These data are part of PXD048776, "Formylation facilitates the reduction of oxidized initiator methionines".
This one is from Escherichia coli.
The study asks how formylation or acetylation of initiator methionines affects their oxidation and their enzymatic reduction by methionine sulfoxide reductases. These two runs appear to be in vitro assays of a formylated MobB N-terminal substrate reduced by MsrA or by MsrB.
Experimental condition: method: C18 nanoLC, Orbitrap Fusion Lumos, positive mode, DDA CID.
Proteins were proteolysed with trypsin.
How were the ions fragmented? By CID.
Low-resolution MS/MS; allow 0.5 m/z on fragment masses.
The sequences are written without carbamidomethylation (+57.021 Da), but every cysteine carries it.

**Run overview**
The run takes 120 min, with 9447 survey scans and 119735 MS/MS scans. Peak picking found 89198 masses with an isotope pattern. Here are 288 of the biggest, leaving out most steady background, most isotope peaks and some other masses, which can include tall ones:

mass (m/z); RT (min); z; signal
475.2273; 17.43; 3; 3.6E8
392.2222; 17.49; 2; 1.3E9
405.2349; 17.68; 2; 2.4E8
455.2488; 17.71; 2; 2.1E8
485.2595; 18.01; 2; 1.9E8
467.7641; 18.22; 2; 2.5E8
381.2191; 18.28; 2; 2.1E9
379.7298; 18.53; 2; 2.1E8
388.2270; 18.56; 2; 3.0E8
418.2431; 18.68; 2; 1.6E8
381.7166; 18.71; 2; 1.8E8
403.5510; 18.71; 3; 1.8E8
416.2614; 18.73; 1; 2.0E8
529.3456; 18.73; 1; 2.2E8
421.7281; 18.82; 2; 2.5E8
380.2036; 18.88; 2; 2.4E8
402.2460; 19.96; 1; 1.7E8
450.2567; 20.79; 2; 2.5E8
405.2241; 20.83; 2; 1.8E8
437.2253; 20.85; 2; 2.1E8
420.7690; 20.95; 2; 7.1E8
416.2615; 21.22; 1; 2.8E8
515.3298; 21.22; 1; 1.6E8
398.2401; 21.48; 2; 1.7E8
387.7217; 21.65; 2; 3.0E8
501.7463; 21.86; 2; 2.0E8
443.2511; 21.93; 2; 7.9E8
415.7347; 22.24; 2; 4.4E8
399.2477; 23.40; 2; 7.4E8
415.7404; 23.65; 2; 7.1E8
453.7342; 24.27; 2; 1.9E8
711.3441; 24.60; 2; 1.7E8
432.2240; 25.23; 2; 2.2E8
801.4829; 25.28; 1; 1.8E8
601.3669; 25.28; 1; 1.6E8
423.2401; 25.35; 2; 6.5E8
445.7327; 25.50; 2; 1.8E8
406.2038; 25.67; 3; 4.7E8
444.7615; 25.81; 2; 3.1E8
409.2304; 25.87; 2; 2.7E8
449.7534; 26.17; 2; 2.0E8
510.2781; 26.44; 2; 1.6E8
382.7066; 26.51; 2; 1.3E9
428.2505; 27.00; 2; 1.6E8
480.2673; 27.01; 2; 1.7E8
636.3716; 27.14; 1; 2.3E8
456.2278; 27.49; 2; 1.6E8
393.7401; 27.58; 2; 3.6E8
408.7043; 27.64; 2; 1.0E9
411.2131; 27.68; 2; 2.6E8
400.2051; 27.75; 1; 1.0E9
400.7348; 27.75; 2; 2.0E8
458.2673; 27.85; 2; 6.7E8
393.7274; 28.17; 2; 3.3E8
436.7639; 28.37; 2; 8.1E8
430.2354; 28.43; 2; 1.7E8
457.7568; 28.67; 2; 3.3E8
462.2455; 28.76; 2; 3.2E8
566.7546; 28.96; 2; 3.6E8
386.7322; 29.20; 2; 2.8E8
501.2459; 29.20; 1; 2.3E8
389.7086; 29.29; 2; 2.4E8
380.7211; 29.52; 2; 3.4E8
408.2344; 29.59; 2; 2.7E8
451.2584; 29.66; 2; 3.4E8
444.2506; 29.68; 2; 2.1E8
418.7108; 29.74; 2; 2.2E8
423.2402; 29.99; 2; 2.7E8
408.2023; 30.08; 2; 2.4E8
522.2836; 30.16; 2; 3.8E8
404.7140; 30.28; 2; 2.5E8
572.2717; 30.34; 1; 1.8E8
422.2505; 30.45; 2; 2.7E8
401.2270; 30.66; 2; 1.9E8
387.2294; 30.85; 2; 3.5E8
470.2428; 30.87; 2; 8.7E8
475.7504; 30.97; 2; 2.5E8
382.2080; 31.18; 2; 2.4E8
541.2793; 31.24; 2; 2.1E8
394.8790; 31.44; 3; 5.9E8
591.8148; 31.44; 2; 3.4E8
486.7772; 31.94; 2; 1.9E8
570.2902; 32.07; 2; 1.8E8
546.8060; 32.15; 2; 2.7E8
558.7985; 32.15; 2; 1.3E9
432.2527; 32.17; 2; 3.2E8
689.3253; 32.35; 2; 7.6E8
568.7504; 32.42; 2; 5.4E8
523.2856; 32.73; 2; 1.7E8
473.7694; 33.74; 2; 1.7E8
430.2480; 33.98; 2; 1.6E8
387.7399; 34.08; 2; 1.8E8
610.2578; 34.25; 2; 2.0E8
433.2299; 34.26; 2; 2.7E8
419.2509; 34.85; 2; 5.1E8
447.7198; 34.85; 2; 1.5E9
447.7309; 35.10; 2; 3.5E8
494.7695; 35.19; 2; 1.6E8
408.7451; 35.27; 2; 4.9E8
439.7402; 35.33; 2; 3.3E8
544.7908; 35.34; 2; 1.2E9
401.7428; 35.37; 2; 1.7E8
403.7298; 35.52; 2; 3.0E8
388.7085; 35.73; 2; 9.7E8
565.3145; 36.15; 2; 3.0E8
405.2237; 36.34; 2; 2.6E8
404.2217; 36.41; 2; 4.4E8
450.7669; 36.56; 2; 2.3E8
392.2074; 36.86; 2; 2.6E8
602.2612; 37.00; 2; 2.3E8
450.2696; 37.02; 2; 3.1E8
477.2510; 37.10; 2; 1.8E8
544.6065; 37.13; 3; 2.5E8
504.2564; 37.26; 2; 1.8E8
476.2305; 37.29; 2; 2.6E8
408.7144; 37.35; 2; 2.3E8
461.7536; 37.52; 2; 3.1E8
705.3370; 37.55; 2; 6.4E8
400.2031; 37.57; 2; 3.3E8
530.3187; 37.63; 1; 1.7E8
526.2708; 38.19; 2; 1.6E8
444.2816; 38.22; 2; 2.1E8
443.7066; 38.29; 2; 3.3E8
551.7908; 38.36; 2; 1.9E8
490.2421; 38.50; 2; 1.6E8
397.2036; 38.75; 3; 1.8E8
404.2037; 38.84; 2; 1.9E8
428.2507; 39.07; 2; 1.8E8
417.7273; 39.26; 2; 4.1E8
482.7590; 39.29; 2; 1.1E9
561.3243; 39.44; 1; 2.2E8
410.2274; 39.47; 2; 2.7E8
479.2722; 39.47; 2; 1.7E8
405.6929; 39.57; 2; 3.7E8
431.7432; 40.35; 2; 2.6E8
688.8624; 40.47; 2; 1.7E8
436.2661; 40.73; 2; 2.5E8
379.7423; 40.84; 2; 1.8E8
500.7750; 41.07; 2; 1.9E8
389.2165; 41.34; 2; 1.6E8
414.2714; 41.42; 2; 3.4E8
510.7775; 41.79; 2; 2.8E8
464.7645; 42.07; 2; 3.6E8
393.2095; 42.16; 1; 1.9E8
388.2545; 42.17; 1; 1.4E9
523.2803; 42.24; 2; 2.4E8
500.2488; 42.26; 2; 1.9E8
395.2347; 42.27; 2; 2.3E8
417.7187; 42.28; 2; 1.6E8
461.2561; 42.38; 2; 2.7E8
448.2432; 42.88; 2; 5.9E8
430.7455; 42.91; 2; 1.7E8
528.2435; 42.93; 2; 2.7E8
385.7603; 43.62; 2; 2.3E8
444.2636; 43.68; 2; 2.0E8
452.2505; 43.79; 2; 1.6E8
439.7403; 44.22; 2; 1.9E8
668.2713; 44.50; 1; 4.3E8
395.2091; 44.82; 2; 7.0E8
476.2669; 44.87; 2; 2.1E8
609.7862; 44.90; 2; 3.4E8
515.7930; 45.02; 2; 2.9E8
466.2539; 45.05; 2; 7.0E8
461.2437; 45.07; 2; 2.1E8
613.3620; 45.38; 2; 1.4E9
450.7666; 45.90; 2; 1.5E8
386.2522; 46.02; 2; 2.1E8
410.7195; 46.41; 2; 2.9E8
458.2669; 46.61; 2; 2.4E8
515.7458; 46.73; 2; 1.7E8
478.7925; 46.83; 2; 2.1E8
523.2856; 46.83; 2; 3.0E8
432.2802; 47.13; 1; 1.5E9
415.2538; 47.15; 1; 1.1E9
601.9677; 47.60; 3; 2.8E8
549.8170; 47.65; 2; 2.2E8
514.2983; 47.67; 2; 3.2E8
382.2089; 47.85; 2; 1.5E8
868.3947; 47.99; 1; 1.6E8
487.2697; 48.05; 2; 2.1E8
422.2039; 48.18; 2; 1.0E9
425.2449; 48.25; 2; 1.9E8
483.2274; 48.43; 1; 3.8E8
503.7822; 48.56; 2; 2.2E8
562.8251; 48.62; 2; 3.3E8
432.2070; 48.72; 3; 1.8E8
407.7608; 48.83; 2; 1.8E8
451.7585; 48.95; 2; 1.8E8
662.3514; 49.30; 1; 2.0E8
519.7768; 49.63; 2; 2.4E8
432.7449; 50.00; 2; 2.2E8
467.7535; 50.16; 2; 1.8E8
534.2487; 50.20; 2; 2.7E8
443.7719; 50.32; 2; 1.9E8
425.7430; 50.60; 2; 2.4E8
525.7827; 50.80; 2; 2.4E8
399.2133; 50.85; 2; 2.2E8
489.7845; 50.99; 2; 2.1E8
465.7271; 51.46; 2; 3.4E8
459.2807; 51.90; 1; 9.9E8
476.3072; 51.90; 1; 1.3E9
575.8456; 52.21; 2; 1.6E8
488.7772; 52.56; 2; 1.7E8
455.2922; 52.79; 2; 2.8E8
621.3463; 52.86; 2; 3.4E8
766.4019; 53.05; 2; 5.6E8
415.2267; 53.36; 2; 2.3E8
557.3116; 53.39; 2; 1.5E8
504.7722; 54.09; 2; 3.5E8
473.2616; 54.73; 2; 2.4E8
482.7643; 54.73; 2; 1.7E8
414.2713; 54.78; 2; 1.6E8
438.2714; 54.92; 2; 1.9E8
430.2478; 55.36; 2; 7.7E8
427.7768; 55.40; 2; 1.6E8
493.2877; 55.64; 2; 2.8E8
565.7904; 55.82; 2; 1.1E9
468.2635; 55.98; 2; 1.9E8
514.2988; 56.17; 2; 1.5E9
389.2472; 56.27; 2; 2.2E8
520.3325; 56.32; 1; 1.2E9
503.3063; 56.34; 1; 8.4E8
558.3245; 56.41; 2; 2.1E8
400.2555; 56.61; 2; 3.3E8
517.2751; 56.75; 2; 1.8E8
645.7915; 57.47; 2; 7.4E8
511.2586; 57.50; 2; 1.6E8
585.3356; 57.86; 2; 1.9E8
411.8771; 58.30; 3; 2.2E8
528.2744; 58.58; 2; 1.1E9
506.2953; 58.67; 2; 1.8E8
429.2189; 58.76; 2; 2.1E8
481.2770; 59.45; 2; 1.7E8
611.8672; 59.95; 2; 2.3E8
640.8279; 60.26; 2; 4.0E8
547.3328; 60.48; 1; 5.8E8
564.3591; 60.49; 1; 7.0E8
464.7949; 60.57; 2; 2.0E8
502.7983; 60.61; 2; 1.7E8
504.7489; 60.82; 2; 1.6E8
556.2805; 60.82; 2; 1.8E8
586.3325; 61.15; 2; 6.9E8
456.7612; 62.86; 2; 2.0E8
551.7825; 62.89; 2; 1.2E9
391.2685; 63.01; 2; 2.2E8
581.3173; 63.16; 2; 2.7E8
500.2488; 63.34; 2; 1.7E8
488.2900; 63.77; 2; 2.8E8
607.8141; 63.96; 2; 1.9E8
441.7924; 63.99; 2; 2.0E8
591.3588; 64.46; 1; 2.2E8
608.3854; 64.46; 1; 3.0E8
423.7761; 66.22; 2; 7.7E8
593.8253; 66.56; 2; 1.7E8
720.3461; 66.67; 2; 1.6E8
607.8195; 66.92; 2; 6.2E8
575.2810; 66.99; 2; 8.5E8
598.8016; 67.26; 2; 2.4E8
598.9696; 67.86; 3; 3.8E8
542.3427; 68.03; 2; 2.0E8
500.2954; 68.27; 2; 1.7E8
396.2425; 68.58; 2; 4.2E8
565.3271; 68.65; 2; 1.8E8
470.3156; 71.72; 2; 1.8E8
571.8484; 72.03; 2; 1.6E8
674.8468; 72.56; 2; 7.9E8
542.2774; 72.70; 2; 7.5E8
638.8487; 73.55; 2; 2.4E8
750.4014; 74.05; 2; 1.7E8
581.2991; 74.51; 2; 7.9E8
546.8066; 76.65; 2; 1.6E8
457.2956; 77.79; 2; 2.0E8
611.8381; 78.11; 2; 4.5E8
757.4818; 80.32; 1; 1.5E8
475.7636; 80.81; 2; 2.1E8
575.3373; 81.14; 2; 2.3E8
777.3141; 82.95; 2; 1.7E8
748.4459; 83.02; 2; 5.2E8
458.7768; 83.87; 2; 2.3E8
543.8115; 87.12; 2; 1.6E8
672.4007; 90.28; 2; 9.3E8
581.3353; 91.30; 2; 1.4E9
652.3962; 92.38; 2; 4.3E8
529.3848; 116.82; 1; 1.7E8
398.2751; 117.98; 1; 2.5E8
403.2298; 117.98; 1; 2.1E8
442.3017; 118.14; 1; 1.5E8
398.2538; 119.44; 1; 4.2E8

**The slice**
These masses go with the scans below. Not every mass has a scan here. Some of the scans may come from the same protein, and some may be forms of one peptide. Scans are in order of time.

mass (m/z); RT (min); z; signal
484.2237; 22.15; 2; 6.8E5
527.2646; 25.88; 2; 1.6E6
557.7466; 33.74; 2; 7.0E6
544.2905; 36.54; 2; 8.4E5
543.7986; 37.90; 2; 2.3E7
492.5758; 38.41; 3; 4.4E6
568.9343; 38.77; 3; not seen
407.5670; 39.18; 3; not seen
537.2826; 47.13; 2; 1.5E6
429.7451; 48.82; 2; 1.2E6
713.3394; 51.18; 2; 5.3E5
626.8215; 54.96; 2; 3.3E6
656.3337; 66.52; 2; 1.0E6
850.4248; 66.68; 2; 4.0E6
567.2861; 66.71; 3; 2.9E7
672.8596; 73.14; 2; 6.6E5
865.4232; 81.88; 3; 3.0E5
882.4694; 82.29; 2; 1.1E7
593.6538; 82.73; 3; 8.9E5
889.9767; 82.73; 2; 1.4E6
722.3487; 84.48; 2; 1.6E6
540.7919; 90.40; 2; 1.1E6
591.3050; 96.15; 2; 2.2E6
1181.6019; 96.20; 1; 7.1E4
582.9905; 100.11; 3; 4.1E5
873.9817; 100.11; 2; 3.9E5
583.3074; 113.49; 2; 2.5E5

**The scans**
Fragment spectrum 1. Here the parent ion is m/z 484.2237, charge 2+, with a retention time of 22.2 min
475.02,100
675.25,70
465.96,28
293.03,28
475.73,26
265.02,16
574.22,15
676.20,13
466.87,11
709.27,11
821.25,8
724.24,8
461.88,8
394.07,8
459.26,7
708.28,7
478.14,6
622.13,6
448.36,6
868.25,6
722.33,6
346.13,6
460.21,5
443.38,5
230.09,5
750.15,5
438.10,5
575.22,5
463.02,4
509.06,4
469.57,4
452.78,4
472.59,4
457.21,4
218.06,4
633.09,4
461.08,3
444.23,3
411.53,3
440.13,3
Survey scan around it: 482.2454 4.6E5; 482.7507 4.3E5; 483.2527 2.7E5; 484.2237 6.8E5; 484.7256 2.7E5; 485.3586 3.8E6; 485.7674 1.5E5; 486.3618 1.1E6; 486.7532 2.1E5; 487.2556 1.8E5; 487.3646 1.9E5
First choice: M[Dioxidation]ETDLQAK
Confidence: 0.90
Labelled peaks: y2 218.06, y4^2 230.09, a2 265.02, b2 293.03, y3 346.13, b3 394.07, y4 459.26, parent-H2O^2 475.02, b4 509.06, y5 574.22, y5+i 575.22, b5 622.13, y6 675.25, y6+i 676.20, b6 750.15, b7 821.25

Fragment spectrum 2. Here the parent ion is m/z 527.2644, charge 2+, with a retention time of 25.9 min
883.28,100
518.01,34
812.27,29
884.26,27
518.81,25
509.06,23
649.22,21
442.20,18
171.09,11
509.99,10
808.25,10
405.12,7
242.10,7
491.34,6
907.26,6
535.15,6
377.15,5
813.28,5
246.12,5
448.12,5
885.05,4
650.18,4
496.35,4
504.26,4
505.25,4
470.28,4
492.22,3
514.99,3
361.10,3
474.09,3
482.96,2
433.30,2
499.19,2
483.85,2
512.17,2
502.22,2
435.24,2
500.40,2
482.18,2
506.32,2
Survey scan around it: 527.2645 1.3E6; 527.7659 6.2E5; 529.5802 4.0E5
First choice: AVAYNSSDVK
Confidence: 0.99
Labelled peaks: b2 171.09, b3 242.10, y2 246.12, y3 361.10, a4 377.15, b4 405.12, y8^2 442.20, y4 448.12, b5-NH3 502.22, parent-H2O^2 518.01, y5 535.15, y6 649.22, y6+i 650.18, b8 808.25, y7 812.27, y7+i 813.28, y8 883.28, y8+i 884.26, b9 907.26

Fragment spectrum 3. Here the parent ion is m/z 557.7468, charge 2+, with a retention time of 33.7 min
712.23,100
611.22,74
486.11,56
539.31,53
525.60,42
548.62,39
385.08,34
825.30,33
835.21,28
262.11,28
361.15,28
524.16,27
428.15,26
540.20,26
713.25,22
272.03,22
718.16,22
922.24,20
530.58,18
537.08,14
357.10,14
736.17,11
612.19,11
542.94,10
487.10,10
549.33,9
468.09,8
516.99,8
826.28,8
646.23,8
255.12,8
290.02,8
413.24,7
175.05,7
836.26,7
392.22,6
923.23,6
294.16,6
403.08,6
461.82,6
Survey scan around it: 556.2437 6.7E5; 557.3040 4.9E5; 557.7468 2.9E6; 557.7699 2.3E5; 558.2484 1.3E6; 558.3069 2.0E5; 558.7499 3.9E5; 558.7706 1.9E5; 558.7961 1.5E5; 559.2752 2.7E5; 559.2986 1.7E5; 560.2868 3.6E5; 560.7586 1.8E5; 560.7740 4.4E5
First choice: ECITSM[Dioxidation]VSR
Confidence: 0.90
Labelled peaks: y1 175.05, y2 262.11, b2-H2O 272.03, b2 290.02, y6^2 357.10, y3 361.15, b3-H2O 385.08, b3 403.08, y7^2 413.24, b4-H2O 486.11, b4-H2O+i 487.10, y4 524.16, parent-H2O^2 548.62, y5 611.22, y5+i 612.19, y6 712.23, y6+i 713.25, b6-H2O 736.17, y7 825.30, y7+i 826.28, b7-H2O 835.21, b8-H2O 922.24, b8-H2O+i 923.23

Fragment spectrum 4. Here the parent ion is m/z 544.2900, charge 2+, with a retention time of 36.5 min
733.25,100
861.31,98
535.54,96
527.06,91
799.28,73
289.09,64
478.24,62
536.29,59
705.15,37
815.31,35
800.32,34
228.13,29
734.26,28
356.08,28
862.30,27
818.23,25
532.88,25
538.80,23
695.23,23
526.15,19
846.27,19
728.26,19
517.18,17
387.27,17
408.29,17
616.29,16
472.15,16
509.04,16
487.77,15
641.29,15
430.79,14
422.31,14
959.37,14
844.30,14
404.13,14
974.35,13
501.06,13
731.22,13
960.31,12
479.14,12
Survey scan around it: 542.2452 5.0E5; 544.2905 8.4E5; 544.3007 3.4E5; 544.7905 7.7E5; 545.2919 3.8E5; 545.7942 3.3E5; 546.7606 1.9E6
First choice: KLDDVLN[Deamidated]NR
Confidence: 0.99
Labelled peaks: y2 289.09, y3 404.13, b4 472.15, y4 517.18, parent-H2O^2 535.54, y5 616.29, y6 731.22, b7 799.28, b7+i 800.32, y7 846.27, y8 959.37

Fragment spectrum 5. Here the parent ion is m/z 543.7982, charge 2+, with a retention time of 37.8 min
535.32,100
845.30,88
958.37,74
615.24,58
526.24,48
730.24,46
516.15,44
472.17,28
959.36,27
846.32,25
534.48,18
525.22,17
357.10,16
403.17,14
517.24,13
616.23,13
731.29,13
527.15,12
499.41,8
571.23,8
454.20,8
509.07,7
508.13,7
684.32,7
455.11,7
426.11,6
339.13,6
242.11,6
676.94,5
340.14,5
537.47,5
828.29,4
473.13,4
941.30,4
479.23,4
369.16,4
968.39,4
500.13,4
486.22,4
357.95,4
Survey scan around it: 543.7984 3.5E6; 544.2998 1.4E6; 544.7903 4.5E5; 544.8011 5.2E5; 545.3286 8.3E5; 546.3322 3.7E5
First choice: KLDDVLNNR
Confidence: 0.99
Labelled peaks: b2 242.11, b3-H2O 339.13, b3 357.10, b3+i 357.95, y3 403.17, b4-H2O 454.20, b4 472.17, b4+i 473.13, y4 516.15, y4+i 517.24, parent-H2O^2 534.48, b5 571.23, y5 615.24, y5+i 616.23, b6 684.32, y6 730.24, y6+i 731.29, y7-NH3 828.29, y7 845.30, y7+i 846.32, y8-NH3 941.30, y8 958.37, y8+i 959.36

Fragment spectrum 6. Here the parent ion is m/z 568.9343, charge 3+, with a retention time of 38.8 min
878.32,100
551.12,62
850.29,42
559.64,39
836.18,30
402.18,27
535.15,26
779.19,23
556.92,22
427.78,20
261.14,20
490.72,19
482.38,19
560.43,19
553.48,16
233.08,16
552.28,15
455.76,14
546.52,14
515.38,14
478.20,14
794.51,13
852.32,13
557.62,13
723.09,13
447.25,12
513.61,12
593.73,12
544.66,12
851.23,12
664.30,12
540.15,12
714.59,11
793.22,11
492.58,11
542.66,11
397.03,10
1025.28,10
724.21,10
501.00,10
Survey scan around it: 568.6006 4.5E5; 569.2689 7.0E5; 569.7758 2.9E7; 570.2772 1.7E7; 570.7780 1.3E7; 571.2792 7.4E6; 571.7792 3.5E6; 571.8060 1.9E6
First choice: no reliable match

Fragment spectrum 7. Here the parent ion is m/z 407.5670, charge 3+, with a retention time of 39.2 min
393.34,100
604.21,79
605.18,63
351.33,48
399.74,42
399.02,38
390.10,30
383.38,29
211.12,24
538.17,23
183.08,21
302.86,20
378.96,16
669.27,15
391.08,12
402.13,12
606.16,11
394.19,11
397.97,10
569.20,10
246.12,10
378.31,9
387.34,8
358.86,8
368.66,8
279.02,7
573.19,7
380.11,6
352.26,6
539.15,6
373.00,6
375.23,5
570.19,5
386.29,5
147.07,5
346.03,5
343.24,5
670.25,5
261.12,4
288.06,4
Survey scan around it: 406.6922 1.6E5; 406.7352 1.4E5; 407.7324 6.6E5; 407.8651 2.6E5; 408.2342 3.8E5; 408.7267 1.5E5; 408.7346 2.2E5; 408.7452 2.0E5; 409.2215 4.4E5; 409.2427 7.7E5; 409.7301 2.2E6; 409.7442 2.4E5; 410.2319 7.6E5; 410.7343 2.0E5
First choice: no reliable match

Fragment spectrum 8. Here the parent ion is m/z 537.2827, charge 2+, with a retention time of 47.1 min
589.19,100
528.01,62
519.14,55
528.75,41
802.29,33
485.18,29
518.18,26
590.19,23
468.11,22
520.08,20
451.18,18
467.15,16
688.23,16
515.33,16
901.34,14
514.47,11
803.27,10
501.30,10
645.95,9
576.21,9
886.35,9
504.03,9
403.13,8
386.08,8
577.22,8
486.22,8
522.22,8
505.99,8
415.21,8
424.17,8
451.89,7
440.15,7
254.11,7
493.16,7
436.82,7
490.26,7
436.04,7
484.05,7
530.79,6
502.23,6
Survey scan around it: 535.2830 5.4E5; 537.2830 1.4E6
First choice: ATVNVADLDR
Confidence: 0.99
Labelled peaks: b3-H2O 254.11, b4 386.08, y3 403.13, y8^2 451.18, b5-H2O 467.15, b5-NH3 468.11, b5 485.18, b5+i 486.22, y4 518.18, parent-H2O^2 528.01, y5 589.19, y5+i 590.19, y6 688.23, y7 802.29, y7+i 803.27, y8 901.34

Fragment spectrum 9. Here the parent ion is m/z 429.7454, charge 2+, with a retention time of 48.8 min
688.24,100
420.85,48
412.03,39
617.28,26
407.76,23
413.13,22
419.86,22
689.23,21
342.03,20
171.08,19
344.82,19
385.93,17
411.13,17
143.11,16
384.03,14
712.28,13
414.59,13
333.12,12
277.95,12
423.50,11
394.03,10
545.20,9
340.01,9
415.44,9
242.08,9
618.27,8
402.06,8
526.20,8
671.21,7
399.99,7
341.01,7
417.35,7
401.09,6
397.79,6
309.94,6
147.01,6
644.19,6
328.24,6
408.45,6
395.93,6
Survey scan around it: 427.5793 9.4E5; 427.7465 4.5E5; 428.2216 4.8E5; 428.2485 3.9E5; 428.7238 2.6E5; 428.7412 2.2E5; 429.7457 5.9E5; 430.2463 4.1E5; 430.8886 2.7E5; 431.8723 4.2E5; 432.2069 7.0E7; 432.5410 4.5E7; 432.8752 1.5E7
First choice: GLAGQVWK
Confidence: 0.98
Labelled peaks: a2 143.11, y1 147.01, b2 171.08, b3 242.08, y2 333.12, y6^2 344.82, parent-H2O^2 420.85, b6 526.20, y5 617.28, y5+i 618.27, y6-NH3 671.21, y6 688.24, y6+i 689.23, b7 712.28

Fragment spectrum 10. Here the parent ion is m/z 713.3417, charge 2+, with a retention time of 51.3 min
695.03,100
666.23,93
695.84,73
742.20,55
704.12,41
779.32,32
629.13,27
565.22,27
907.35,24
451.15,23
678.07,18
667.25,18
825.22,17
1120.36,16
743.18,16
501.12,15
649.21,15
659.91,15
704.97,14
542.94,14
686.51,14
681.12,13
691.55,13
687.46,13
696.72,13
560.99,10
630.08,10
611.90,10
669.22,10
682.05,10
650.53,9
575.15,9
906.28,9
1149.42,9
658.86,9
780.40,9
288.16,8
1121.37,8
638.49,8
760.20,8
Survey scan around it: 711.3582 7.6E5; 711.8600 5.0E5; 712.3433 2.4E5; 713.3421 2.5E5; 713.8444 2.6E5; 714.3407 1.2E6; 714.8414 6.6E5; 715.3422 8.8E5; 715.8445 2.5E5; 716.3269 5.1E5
First choice: EM[Oxidation]NQQITNYIR
Confidence: 0.99
Labelled peaks: y2 288.16, y3 451.15, b4-H2O 501.12, y4 565.22, y9^2 575.15, b5-H2O 629.13, y5-NH3 or y10^2 649.21, y5 666.23, y5+i 667.25, parent-H2O^2 704.12, b6-H2O 742.20, b6 760.20, y6 779.32, y6+i 780.40, y7 907.35, b9-H2O 1120.36, y9 1149.42

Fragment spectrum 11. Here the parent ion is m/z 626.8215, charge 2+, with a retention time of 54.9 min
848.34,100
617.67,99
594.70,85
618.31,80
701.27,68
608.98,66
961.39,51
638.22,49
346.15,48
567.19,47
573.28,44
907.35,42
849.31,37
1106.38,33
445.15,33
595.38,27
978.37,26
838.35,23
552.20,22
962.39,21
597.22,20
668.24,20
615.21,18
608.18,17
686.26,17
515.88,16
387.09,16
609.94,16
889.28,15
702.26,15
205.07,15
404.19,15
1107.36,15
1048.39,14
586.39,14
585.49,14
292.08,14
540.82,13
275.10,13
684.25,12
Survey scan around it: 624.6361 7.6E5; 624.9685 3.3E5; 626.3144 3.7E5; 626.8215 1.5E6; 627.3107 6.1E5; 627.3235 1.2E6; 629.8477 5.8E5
First choice: M[Oxidation]GSLFQQVAQK
Confidence: 0.99
Labelled peaks: b2 205.07, y2 275.10, b3 292.08, y3 346.15, b4-H2O 387.09, y4 445.15, y9-H2O^2 515.88, b5 552.20, y5 573.28, parent-H2O^2 617.67, y6-NH3 684.25, y6 701.27, y6+i 702.26, y7 848.34, y7+i 849.31, b8-H2O 889.28, b8 907.35, y8 961.39, y8+i 962.39, b9 978.37, y9 1048.39, b10 1106.38, b10+i 1107.36

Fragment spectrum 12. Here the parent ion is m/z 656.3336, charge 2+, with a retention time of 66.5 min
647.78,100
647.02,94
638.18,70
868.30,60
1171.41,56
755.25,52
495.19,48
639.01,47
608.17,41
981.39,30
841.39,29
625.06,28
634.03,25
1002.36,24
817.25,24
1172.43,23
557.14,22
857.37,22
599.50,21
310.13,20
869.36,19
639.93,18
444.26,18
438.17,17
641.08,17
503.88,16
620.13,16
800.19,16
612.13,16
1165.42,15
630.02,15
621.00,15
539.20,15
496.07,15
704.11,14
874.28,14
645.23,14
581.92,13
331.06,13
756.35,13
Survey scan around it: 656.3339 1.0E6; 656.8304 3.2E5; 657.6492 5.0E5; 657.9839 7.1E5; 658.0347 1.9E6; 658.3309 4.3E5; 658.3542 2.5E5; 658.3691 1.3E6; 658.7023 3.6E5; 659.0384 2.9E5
First choice: NSELLM[Oxidation]LGQYK
Confidence: 0.99
Labelled peaks: y2 310.13, b3 331.06, y3 438.17, y4 495.19, y4+i 496.07, b5-H2O 539.20, b5 557.14, y5 608.17, parent-H2O^2 647.02, b6 704.11, y6 755.25, y6+i 756.35, b7-NH3 800.19, b7 817.25, b8-NH3 857.37, y7 868.30, y7+i 869.36, b8 874.28, y8 981.39, b9 1002.36, b10 1165.42

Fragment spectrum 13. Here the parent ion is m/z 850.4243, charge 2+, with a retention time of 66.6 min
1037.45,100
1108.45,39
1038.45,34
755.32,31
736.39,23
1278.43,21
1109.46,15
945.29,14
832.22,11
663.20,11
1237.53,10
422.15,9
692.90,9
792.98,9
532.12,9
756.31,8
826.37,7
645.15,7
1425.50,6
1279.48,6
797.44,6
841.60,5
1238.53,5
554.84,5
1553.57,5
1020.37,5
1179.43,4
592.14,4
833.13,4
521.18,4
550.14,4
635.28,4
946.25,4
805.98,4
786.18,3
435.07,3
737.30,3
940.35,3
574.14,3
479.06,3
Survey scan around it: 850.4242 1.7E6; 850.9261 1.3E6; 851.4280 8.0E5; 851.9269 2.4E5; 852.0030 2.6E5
First choice: DISFEAPNAPHVFQK
Confidence: 0.99
Labelled peaks: y3 422.15, a4 435.07, y4 521.18, y10^2 554.84, b5-H2O 574.14, b5 592.14, a6 635.28, b6-H2O 645.15, b6 663.20, y12^2 692.90, y13^2 736.39, y6 755.32, y6+i 756.31, y14^2 792.98, y7 826.37, y8 940.35, b9 945.29, b9+i 946.25, y9-NH3 1020.37, y9 1037.45, y9+i 1038.45, y10 1108.45, y10+i 1109.46, b11 1179.43, y11 1237.53, y11+i 1238.53, b12 1278.43, b12+i 1279.48, b13 1425.50, b14 1553.57

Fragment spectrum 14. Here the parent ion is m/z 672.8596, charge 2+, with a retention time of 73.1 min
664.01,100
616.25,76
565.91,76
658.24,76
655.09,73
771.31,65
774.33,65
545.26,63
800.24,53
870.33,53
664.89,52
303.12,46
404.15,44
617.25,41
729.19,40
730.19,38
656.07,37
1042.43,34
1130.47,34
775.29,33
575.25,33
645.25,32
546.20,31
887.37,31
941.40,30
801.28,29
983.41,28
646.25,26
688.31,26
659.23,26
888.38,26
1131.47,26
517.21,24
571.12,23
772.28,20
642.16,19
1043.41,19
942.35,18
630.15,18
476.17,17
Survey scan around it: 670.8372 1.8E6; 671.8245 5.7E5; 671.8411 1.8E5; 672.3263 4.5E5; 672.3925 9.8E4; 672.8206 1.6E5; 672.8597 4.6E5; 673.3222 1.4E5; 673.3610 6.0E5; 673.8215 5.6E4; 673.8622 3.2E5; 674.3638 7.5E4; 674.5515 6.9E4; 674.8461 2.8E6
First choice: TLNELEQLTGAR
Confidence: 0.99
Labelled peaks: y3 303.12, y4 404.15, y5 517.21, y10^2 565.91, b5 571.12, y6 645.25, parent-H2O^2 664.01, y7 774.33, y7+i 775.29, y8 887.37, b8 941.40, b8+i 942.35, b9 1042.43, b9+i 1043.41, y10 1130.47, y10+i 1131.47

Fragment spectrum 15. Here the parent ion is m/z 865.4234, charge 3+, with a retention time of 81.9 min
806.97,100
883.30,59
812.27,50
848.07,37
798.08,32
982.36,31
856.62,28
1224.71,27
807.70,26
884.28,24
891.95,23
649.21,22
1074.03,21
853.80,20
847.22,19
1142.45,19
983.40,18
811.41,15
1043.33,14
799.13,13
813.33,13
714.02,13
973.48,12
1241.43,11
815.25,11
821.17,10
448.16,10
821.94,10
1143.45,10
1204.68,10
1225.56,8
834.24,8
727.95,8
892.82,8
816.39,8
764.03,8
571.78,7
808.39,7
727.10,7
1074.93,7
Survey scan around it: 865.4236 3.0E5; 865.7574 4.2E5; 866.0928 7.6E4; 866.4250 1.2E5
Compared with scan 2, this peptide measures about 1540.73 Da heavier. The peaks in common include scan 2's y4, y6, y7 and y8.
First choice: SVANSQDIDLVVDANAVAYNSSDVK
Confidence: 0.90
Labelled peaks: y4 448.16, b11^2 571.78, y6 649.21, y14^2 727.10, b16-H2O^2 798.08, b16^2 806.97, y7 812.27, y7+i 813.33, b8 815.25, b17-H2O^2 847.22, b17^2 856.62, y8 883.30, y8+i 884.28, b18^2 891.95, b19^2 973.48, y9 982.36, y9+i 983.40, b10 1043.33, b21^2 1074.03, b11 1142.45, b11+i 1143.45, y23^2 1204.68, b24^2 1224.71, b12 1241.43

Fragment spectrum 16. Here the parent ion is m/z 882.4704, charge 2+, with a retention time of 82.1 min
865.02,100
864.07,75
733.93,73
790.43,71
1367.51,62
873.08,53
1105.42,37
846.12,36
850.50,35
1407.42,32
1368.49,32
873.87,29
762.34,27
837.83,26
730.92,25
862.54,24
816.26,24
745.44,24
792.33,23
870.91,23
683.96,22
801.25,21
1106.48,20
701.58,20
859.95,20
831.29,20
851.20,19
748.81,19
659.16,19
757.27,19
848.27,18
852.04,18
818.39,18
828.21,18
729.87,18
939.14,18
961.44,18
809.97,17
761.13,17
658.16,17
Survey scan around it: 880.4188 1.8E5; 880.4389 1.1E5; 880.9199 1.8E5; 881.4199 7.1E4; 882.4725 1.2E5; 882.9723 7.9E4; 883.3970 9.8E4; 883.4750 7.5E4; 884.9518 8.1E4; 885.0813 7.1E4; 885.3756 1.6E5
First choice: IAIVN[Deamidated]M[Oxidation]GSLFQQVAQK
Confidence: 0.70
Labelled peaks: b6 659.16, y13^2 733.93, y14^2 790.43, y7-NH3 831.29, y7 848.27, parent-H2O^2 873.08, y8 961.44, y10 1105.42, y10+i 1106.48, y12 1367.51, y12+i 1368.49

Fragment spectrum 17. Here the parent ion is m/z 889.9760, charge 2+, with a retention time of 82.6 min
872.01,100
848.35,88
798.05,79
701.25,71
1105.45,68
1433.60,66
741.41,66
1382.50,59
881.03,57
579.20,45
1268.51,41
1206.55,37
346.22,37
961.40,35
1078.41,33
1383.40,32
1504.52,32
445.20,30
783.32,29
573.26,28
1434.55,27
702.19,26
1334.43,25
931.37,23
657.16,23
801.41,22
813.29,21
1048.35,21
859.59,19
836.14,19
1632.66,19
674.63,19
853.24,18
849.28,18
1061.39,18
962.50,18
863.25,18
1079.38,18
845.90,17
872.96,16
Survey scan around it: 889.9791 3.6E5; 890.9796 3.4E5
Compared with scan 11, the neutral mass is about 526.31 Da heavier. Recurring here: that scan's y3, y4, y5, y6, y7, y8 and y9. Shifted by that mass: scan 11's b5 to 1078.41 (b10 here), b8 to 1433.60 (b13 here), b9 to 1504.52 (b14 here), b10 to 1632.66 (b15 here).
First choice: IAIVNM[Dioxidation]GSLFQQVAQK
Confidence: 0.90
Labelled peaks: y3 346.22, y4 445.20, y5 573.26, b6-NH3 657.16, y6 701.25, y6+i 702.19, y13^2 741.41, y14^2 798.05, y7 848.35, y7+i 849.28, parent-H2O^2 881.03, b9 931.37, y8 961.40, y8+i 962.50, y9 1048.35, b10-NH3 1061.39, b10 1078.41, b10+i 1079.38, y10 1105.45, b11 1206.55, y11 1268.51, b12 1334.43, y12 1382.50, y12+i 1383.40, b13 1433.60, b13+i 1434.55, b14 1504.52, b15 1632.66

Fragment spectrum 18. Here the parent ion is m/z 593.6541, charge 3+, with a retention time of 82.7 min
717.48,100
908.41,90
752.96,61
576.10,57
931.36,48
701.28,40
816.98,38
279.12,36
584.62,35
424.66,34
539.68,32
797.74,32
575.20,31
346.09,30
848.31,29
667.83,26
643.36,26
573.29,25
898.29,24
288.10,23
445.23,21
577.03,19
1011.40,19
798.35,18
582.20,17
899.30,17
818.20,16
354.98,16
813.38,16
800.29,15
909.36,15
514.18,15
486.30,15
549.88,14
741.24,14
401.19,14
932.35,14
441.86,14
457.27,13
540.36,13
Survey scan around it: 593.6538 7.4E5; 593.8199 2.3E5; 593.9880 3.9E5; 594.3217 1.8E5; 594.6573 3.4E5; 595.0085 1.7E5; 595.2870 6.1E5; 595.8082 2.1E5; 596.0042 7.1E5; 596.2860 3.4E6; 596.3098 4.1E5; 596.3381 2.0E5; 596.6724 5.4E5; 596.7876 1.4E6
The same neutral mass as scan 17, in a different charge state and at about the same time. Recurring here: that scan's b9, y3, y4, y5, y6, y7, y13^2 and y14^2.
First choice: IAIVNM[Dioxidation]GSLFQQVAQK
Confidence: 0.85
Labelled peaks: y3 346.09, y7^2 424.66, y4 445.23, b9-H2O^2 457.27, b10^2 539.68, y5 573.29, b12^2 667.83, y6 701.28, b13^2 717.48, y13^2 741.24, b14^2 752.96, y14^2 797.74, b8-H2O 800.29, b15^2 816.98, y7 848.31, b9 931.36, b9+i 932.35

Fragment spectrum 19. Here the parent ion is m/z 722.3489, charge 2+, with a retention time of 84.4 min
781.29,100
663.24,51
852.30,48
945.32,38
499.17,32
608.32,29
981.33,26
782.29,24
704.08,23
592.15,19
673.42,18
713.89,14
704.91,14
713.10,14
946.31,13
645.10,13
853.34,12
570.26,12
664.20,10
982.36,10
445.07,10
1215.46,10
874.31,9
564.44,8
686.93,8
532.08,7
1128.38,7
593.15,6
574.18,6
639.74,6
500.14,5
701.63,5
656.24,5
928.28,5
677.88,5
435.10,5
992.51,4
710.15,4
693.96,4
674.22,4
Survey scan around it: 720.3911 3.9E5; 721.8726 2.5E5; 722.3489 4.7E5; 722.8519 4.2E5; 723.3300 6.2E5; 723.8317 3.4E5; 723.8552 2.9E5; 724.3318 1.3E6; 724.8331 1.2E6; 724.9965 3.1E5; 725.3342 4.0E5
Against scan 13, the neutral mass is about 256.15 Da lighter. Recurring here: scan 13's b5, b6 and b9. Moved by the same mass: scan 13's y6 to 499.17 (y4 here), y7 to 570.26 (y5 here), y9 to 781.29 (y7 here), y10 to 852.30 (y8 here), y11 to 981.33 (y9 here).
First choice: DISFEAPNAPHVF
Confidence: 0.99
Labelled peaks: a4 435.10, b4-H2O 445.07, y4 499.17, y4+i 500.14, y5 570.26, b5-H2O 574.18, b5 592.15, b5+i 593.15, y11^2 608.32, b12^2 639.74, b6-H2O 645.10, b6 663.24, b6+i 664.20, parent-H2O^2 713.10, y7 781.29, y7+i 782.29, y8 852.30, y8+i 853.34, b8 874.31, b9-NH3 928.28, b9 945.32, b9+i 946.31, y9 981.33, y9+i 982.36, y10 1128.38, y11 1215.46

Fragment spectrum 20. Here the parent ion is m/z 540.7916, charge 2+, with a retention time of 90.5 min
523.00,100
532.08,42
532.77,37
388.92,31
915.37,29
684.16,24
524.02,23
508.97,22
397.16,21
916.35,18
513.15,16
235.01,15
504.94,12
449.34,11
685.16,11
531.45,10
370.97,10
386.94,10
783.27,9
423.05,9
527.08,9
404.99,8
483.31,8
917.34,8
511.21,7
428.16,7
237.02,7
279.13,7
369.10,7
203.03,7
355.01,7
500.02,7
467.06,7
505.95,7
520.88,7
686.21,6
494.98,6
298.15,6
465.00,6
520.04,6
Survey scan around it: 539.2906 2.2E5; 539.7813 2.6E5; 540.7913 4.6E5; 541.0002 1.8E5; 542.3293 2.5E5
First choice: IAIVNM[Oxidation]GSLF
Confidence: 0.99
Labelled peaks: y2 279.13, b3 298.15, a4 369.10, b4 397.16, y4 423.05, a5 483.31, b5 511.21, parent-H2O^2 532.08, parent-NH3^2 532.77, y6 684.16, y6+i 685.16, y7 783.27, b9 915.37, b9+i 916.35

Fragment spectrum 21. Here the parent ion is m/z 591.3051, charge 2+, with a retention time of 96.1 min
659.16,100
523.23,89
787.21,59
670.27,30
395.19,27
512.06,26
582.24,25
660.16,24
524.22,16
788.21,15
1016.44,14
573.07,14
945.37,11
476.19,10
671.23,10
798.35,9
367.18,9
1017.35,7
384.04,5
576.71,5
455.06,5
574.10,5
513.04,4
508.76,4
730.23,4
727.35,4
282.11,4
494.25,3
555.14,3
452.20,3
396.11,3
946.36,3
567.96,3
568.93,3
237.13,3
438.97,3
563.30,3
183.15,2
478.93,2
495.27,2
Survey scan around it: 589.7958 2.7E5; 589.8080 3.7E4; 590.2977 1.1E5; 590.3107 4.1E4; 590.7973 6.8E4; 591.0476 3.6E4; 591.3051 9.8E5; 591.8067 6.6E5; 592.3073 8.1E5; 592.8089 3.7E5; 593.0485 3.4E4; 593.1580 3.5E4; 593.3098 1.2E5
First choice: LAPIGAFGAM[Oxidation]AF
Confidence: 0.99
Labelled peaks: y2 237.13, b3 282.11, a4 367.18, y3 384.04, b4 395.19, b4+i 396.11, b5 452.20, y4 455.06, y5 512.06, y5+i 513.04, b6 523.23, b6+i 524.22, parent-H2O^2 582.24, y6 659.16, y6+i 660.16, b7 670.27, b7+i 671.23, b8 727.35, y7 730.23, y8 787.21, y8+i 788.21, b9 798.35, b10 945.37, b10+i 946.36, b11 1016.44, b11+i 1017.35

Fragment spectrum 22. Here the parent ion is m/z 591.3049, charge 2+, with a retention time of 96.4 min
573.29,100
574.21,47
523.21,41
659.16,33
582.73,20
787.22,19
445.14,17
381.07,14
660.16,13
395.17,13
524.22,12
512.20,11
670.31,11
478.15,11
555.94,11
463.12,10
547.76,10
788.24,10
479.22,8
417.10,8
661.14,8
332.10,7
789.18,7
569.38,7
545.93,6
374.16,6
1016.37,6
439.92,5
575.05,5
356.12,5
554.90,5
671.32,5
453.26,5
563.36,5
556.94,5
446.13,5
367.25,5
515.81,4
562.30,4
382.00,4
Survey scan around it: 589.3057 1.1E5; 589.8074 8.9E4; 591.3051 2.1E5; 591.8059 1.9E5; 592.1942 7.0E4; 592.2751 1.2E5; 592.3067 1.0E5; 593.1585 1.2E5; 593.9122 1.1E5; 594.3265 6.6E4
First choice: LAPIGAFGAM[Oxidation]AF
Confidence: 0.45
Labelled peaks: a4 367.25, b4 395.17, y5 512.20, b6 523.21, b6+i 524.22, y6 659.16, y6+i 660.16, b7 670.31, b7+i 671.32, y8 787.22, y8+i 788.24, b11 1016.37

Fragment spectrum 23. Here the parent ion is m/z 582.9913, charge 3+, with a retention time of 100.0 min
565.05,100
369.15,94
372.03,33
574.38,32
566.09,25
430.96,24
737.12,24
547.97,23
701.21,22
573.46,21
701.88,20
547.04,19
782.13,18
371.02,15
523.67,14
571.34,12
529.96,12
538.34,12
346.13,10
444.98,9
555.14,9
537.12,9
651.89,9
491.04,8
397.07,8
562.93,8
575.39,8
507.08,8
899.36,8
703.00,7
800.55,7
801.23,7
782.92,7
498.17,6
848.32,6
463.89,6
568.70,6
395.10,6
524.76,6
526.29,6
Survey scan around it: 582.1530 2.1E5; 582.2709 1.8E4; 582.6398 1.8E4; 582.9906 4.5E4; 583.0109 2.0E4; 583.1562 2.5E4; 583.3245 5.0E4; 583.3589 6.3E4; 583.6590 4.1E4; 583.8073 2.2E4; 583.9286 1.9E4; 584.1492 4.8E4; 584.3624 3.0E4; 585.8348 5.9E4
Against scan 17, this peptide measures about 31.99 Da lighter. Shared peaks include scan 17's y3, y4, y5, y6 and y7. Shifted by that mass, divided by the ion's charge: scan 17's b9 to 899.36, y14^2 to 782.13.
First choice: IAIVNMGSLFQQVAQK
Confidence: 0.90
Labelled peaks: y3 346.13, a4 369.15, b4 397.07, y4 444.98, b10^2 523.67, y5-H2O 555.14, y5 573.46, b12^2 651.89, y6 701.21, b14^2 737.12, y14^2 782.13, y7 848.32, b9 899.36

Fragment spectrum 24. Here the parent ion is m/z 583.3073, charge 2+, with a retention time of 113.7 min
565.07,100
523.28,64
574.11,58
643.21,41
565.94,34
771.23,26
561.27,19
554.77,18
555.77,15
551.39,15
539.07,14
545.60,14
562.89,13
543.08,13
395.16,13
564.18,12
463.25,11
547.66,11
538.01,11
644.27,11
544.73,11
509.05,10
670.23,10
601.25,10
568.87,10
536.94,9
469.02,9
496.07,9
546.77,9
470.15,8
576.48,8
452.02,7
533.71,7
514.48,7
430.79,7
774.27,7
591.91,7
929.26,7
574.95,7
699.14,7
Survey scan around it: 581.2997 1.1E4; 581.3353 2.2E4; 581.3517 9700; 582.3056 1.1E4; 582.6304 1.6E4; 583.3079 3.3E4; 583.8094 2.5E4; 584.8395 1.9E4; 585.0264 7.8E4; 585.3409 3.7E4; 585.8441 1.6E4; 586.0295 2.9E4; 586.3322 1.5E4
First choice: LAPIGAFGAMAF
Confidence: 0.35
Labelled peaks: b4 395.16, y5 496.07, b6 523.28, parent-H2O^2 574.11, y6 643.21, y6+i 644.27, b7 670.23, y8 771.23, b10 929.26

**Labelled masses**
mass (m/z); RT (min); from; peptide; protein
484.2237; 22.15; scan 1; M[Dioxidation]ETDLQAK; skp
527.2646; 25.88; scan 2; AVAYNSSDVK; skp
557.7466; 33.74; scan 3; ECITSM[Dioxidation]VSR; secB
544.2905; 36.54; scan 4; KLDDVLN[Deamidated]NR; dctA
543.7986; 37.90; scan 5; KLDDVLNNR; dctA
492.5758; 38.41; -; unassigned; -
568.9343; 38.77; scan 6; unassigned; -
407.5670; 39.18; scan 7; unassigned; -
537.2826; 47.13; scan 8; ATVNVADLDR; yaeQ
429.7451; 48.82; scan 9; GLAGQVWK; perM
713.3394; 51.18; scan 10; EM[Oxidation]NQQITNYIR; perM
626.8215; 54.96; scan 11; M[Oxidation]GSLFQQVAQK; skp
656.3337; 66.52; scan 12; NSELLM[Oxidation]LGQYK; mreC
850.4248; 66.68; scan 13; DISFEAPNAPHVFQK; secB
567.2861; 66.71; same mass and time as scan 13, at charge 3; DISFEAPNAPHVFQK; secB
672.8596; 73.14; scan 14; TLNELEQLTGAR; ydcI
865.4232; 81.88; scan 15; SVANSQDIDLVVDANAVAYNSSDVK; skp
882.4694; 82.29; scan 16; IAIVN[Deamidated]M[Oxidation]GSLFQQVAQK (uncertain); skp, if the peptide is right
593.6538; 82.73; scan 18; IAIVNM[Dioxidation]GSLFQQVAQK; skp
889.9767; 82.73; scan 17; IAIVNM[Dioxidation]GSLFQQVAQK; skp
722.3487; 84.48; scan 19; DISFEAPNAPHVF; secB
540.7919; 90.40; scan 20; IAIVNM[Oxidation]GSLF; skp
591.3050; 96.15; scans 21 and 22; LAPIGAFGAM[Oxidation]AF; dctA
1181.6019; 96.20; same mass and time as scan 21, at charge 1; LAPIGAFGAM[Oxidation]AF; dctA
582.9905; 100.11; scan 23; IAIVNMGSLFQQVAQK; skp
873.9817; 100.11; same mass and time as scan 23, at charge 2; IAIVNMGSLFQQVAQK; skp
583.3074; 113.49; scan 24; LAPIGAFGAMAF (only a guess); dctA, if the peptide is right

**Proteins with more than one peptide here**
- Scans 1, 2, 11, 15, 17, 18, 20 and 23: 6 peptides of Chaperone protein Skp (skp, P0AEU9). These scans cover residues 24-39, 60-67 and 126-150 of its 161 residues. Scan 16 may belong here too.
- Scans 3, 13 and 19: 3 peptides of Protein-export protein SecB (secB, P0AG88). These scans cover residues 20-34 and 112-120 of its 155 residues.
- Scans 4, 5 and 21: 2 peptides of Aerobic C4-dicarboxylate transport protein (dctA, P0A830). These scans cover residues 195-206 and 409-417 of its 428 residues. Scans 22 and 24 may belong here too.
- Scans 9 and 10: 2 peptides of Putative permease PerM (perM, P0AFJ0). These scans cover residues 196-214 of its 353 residues.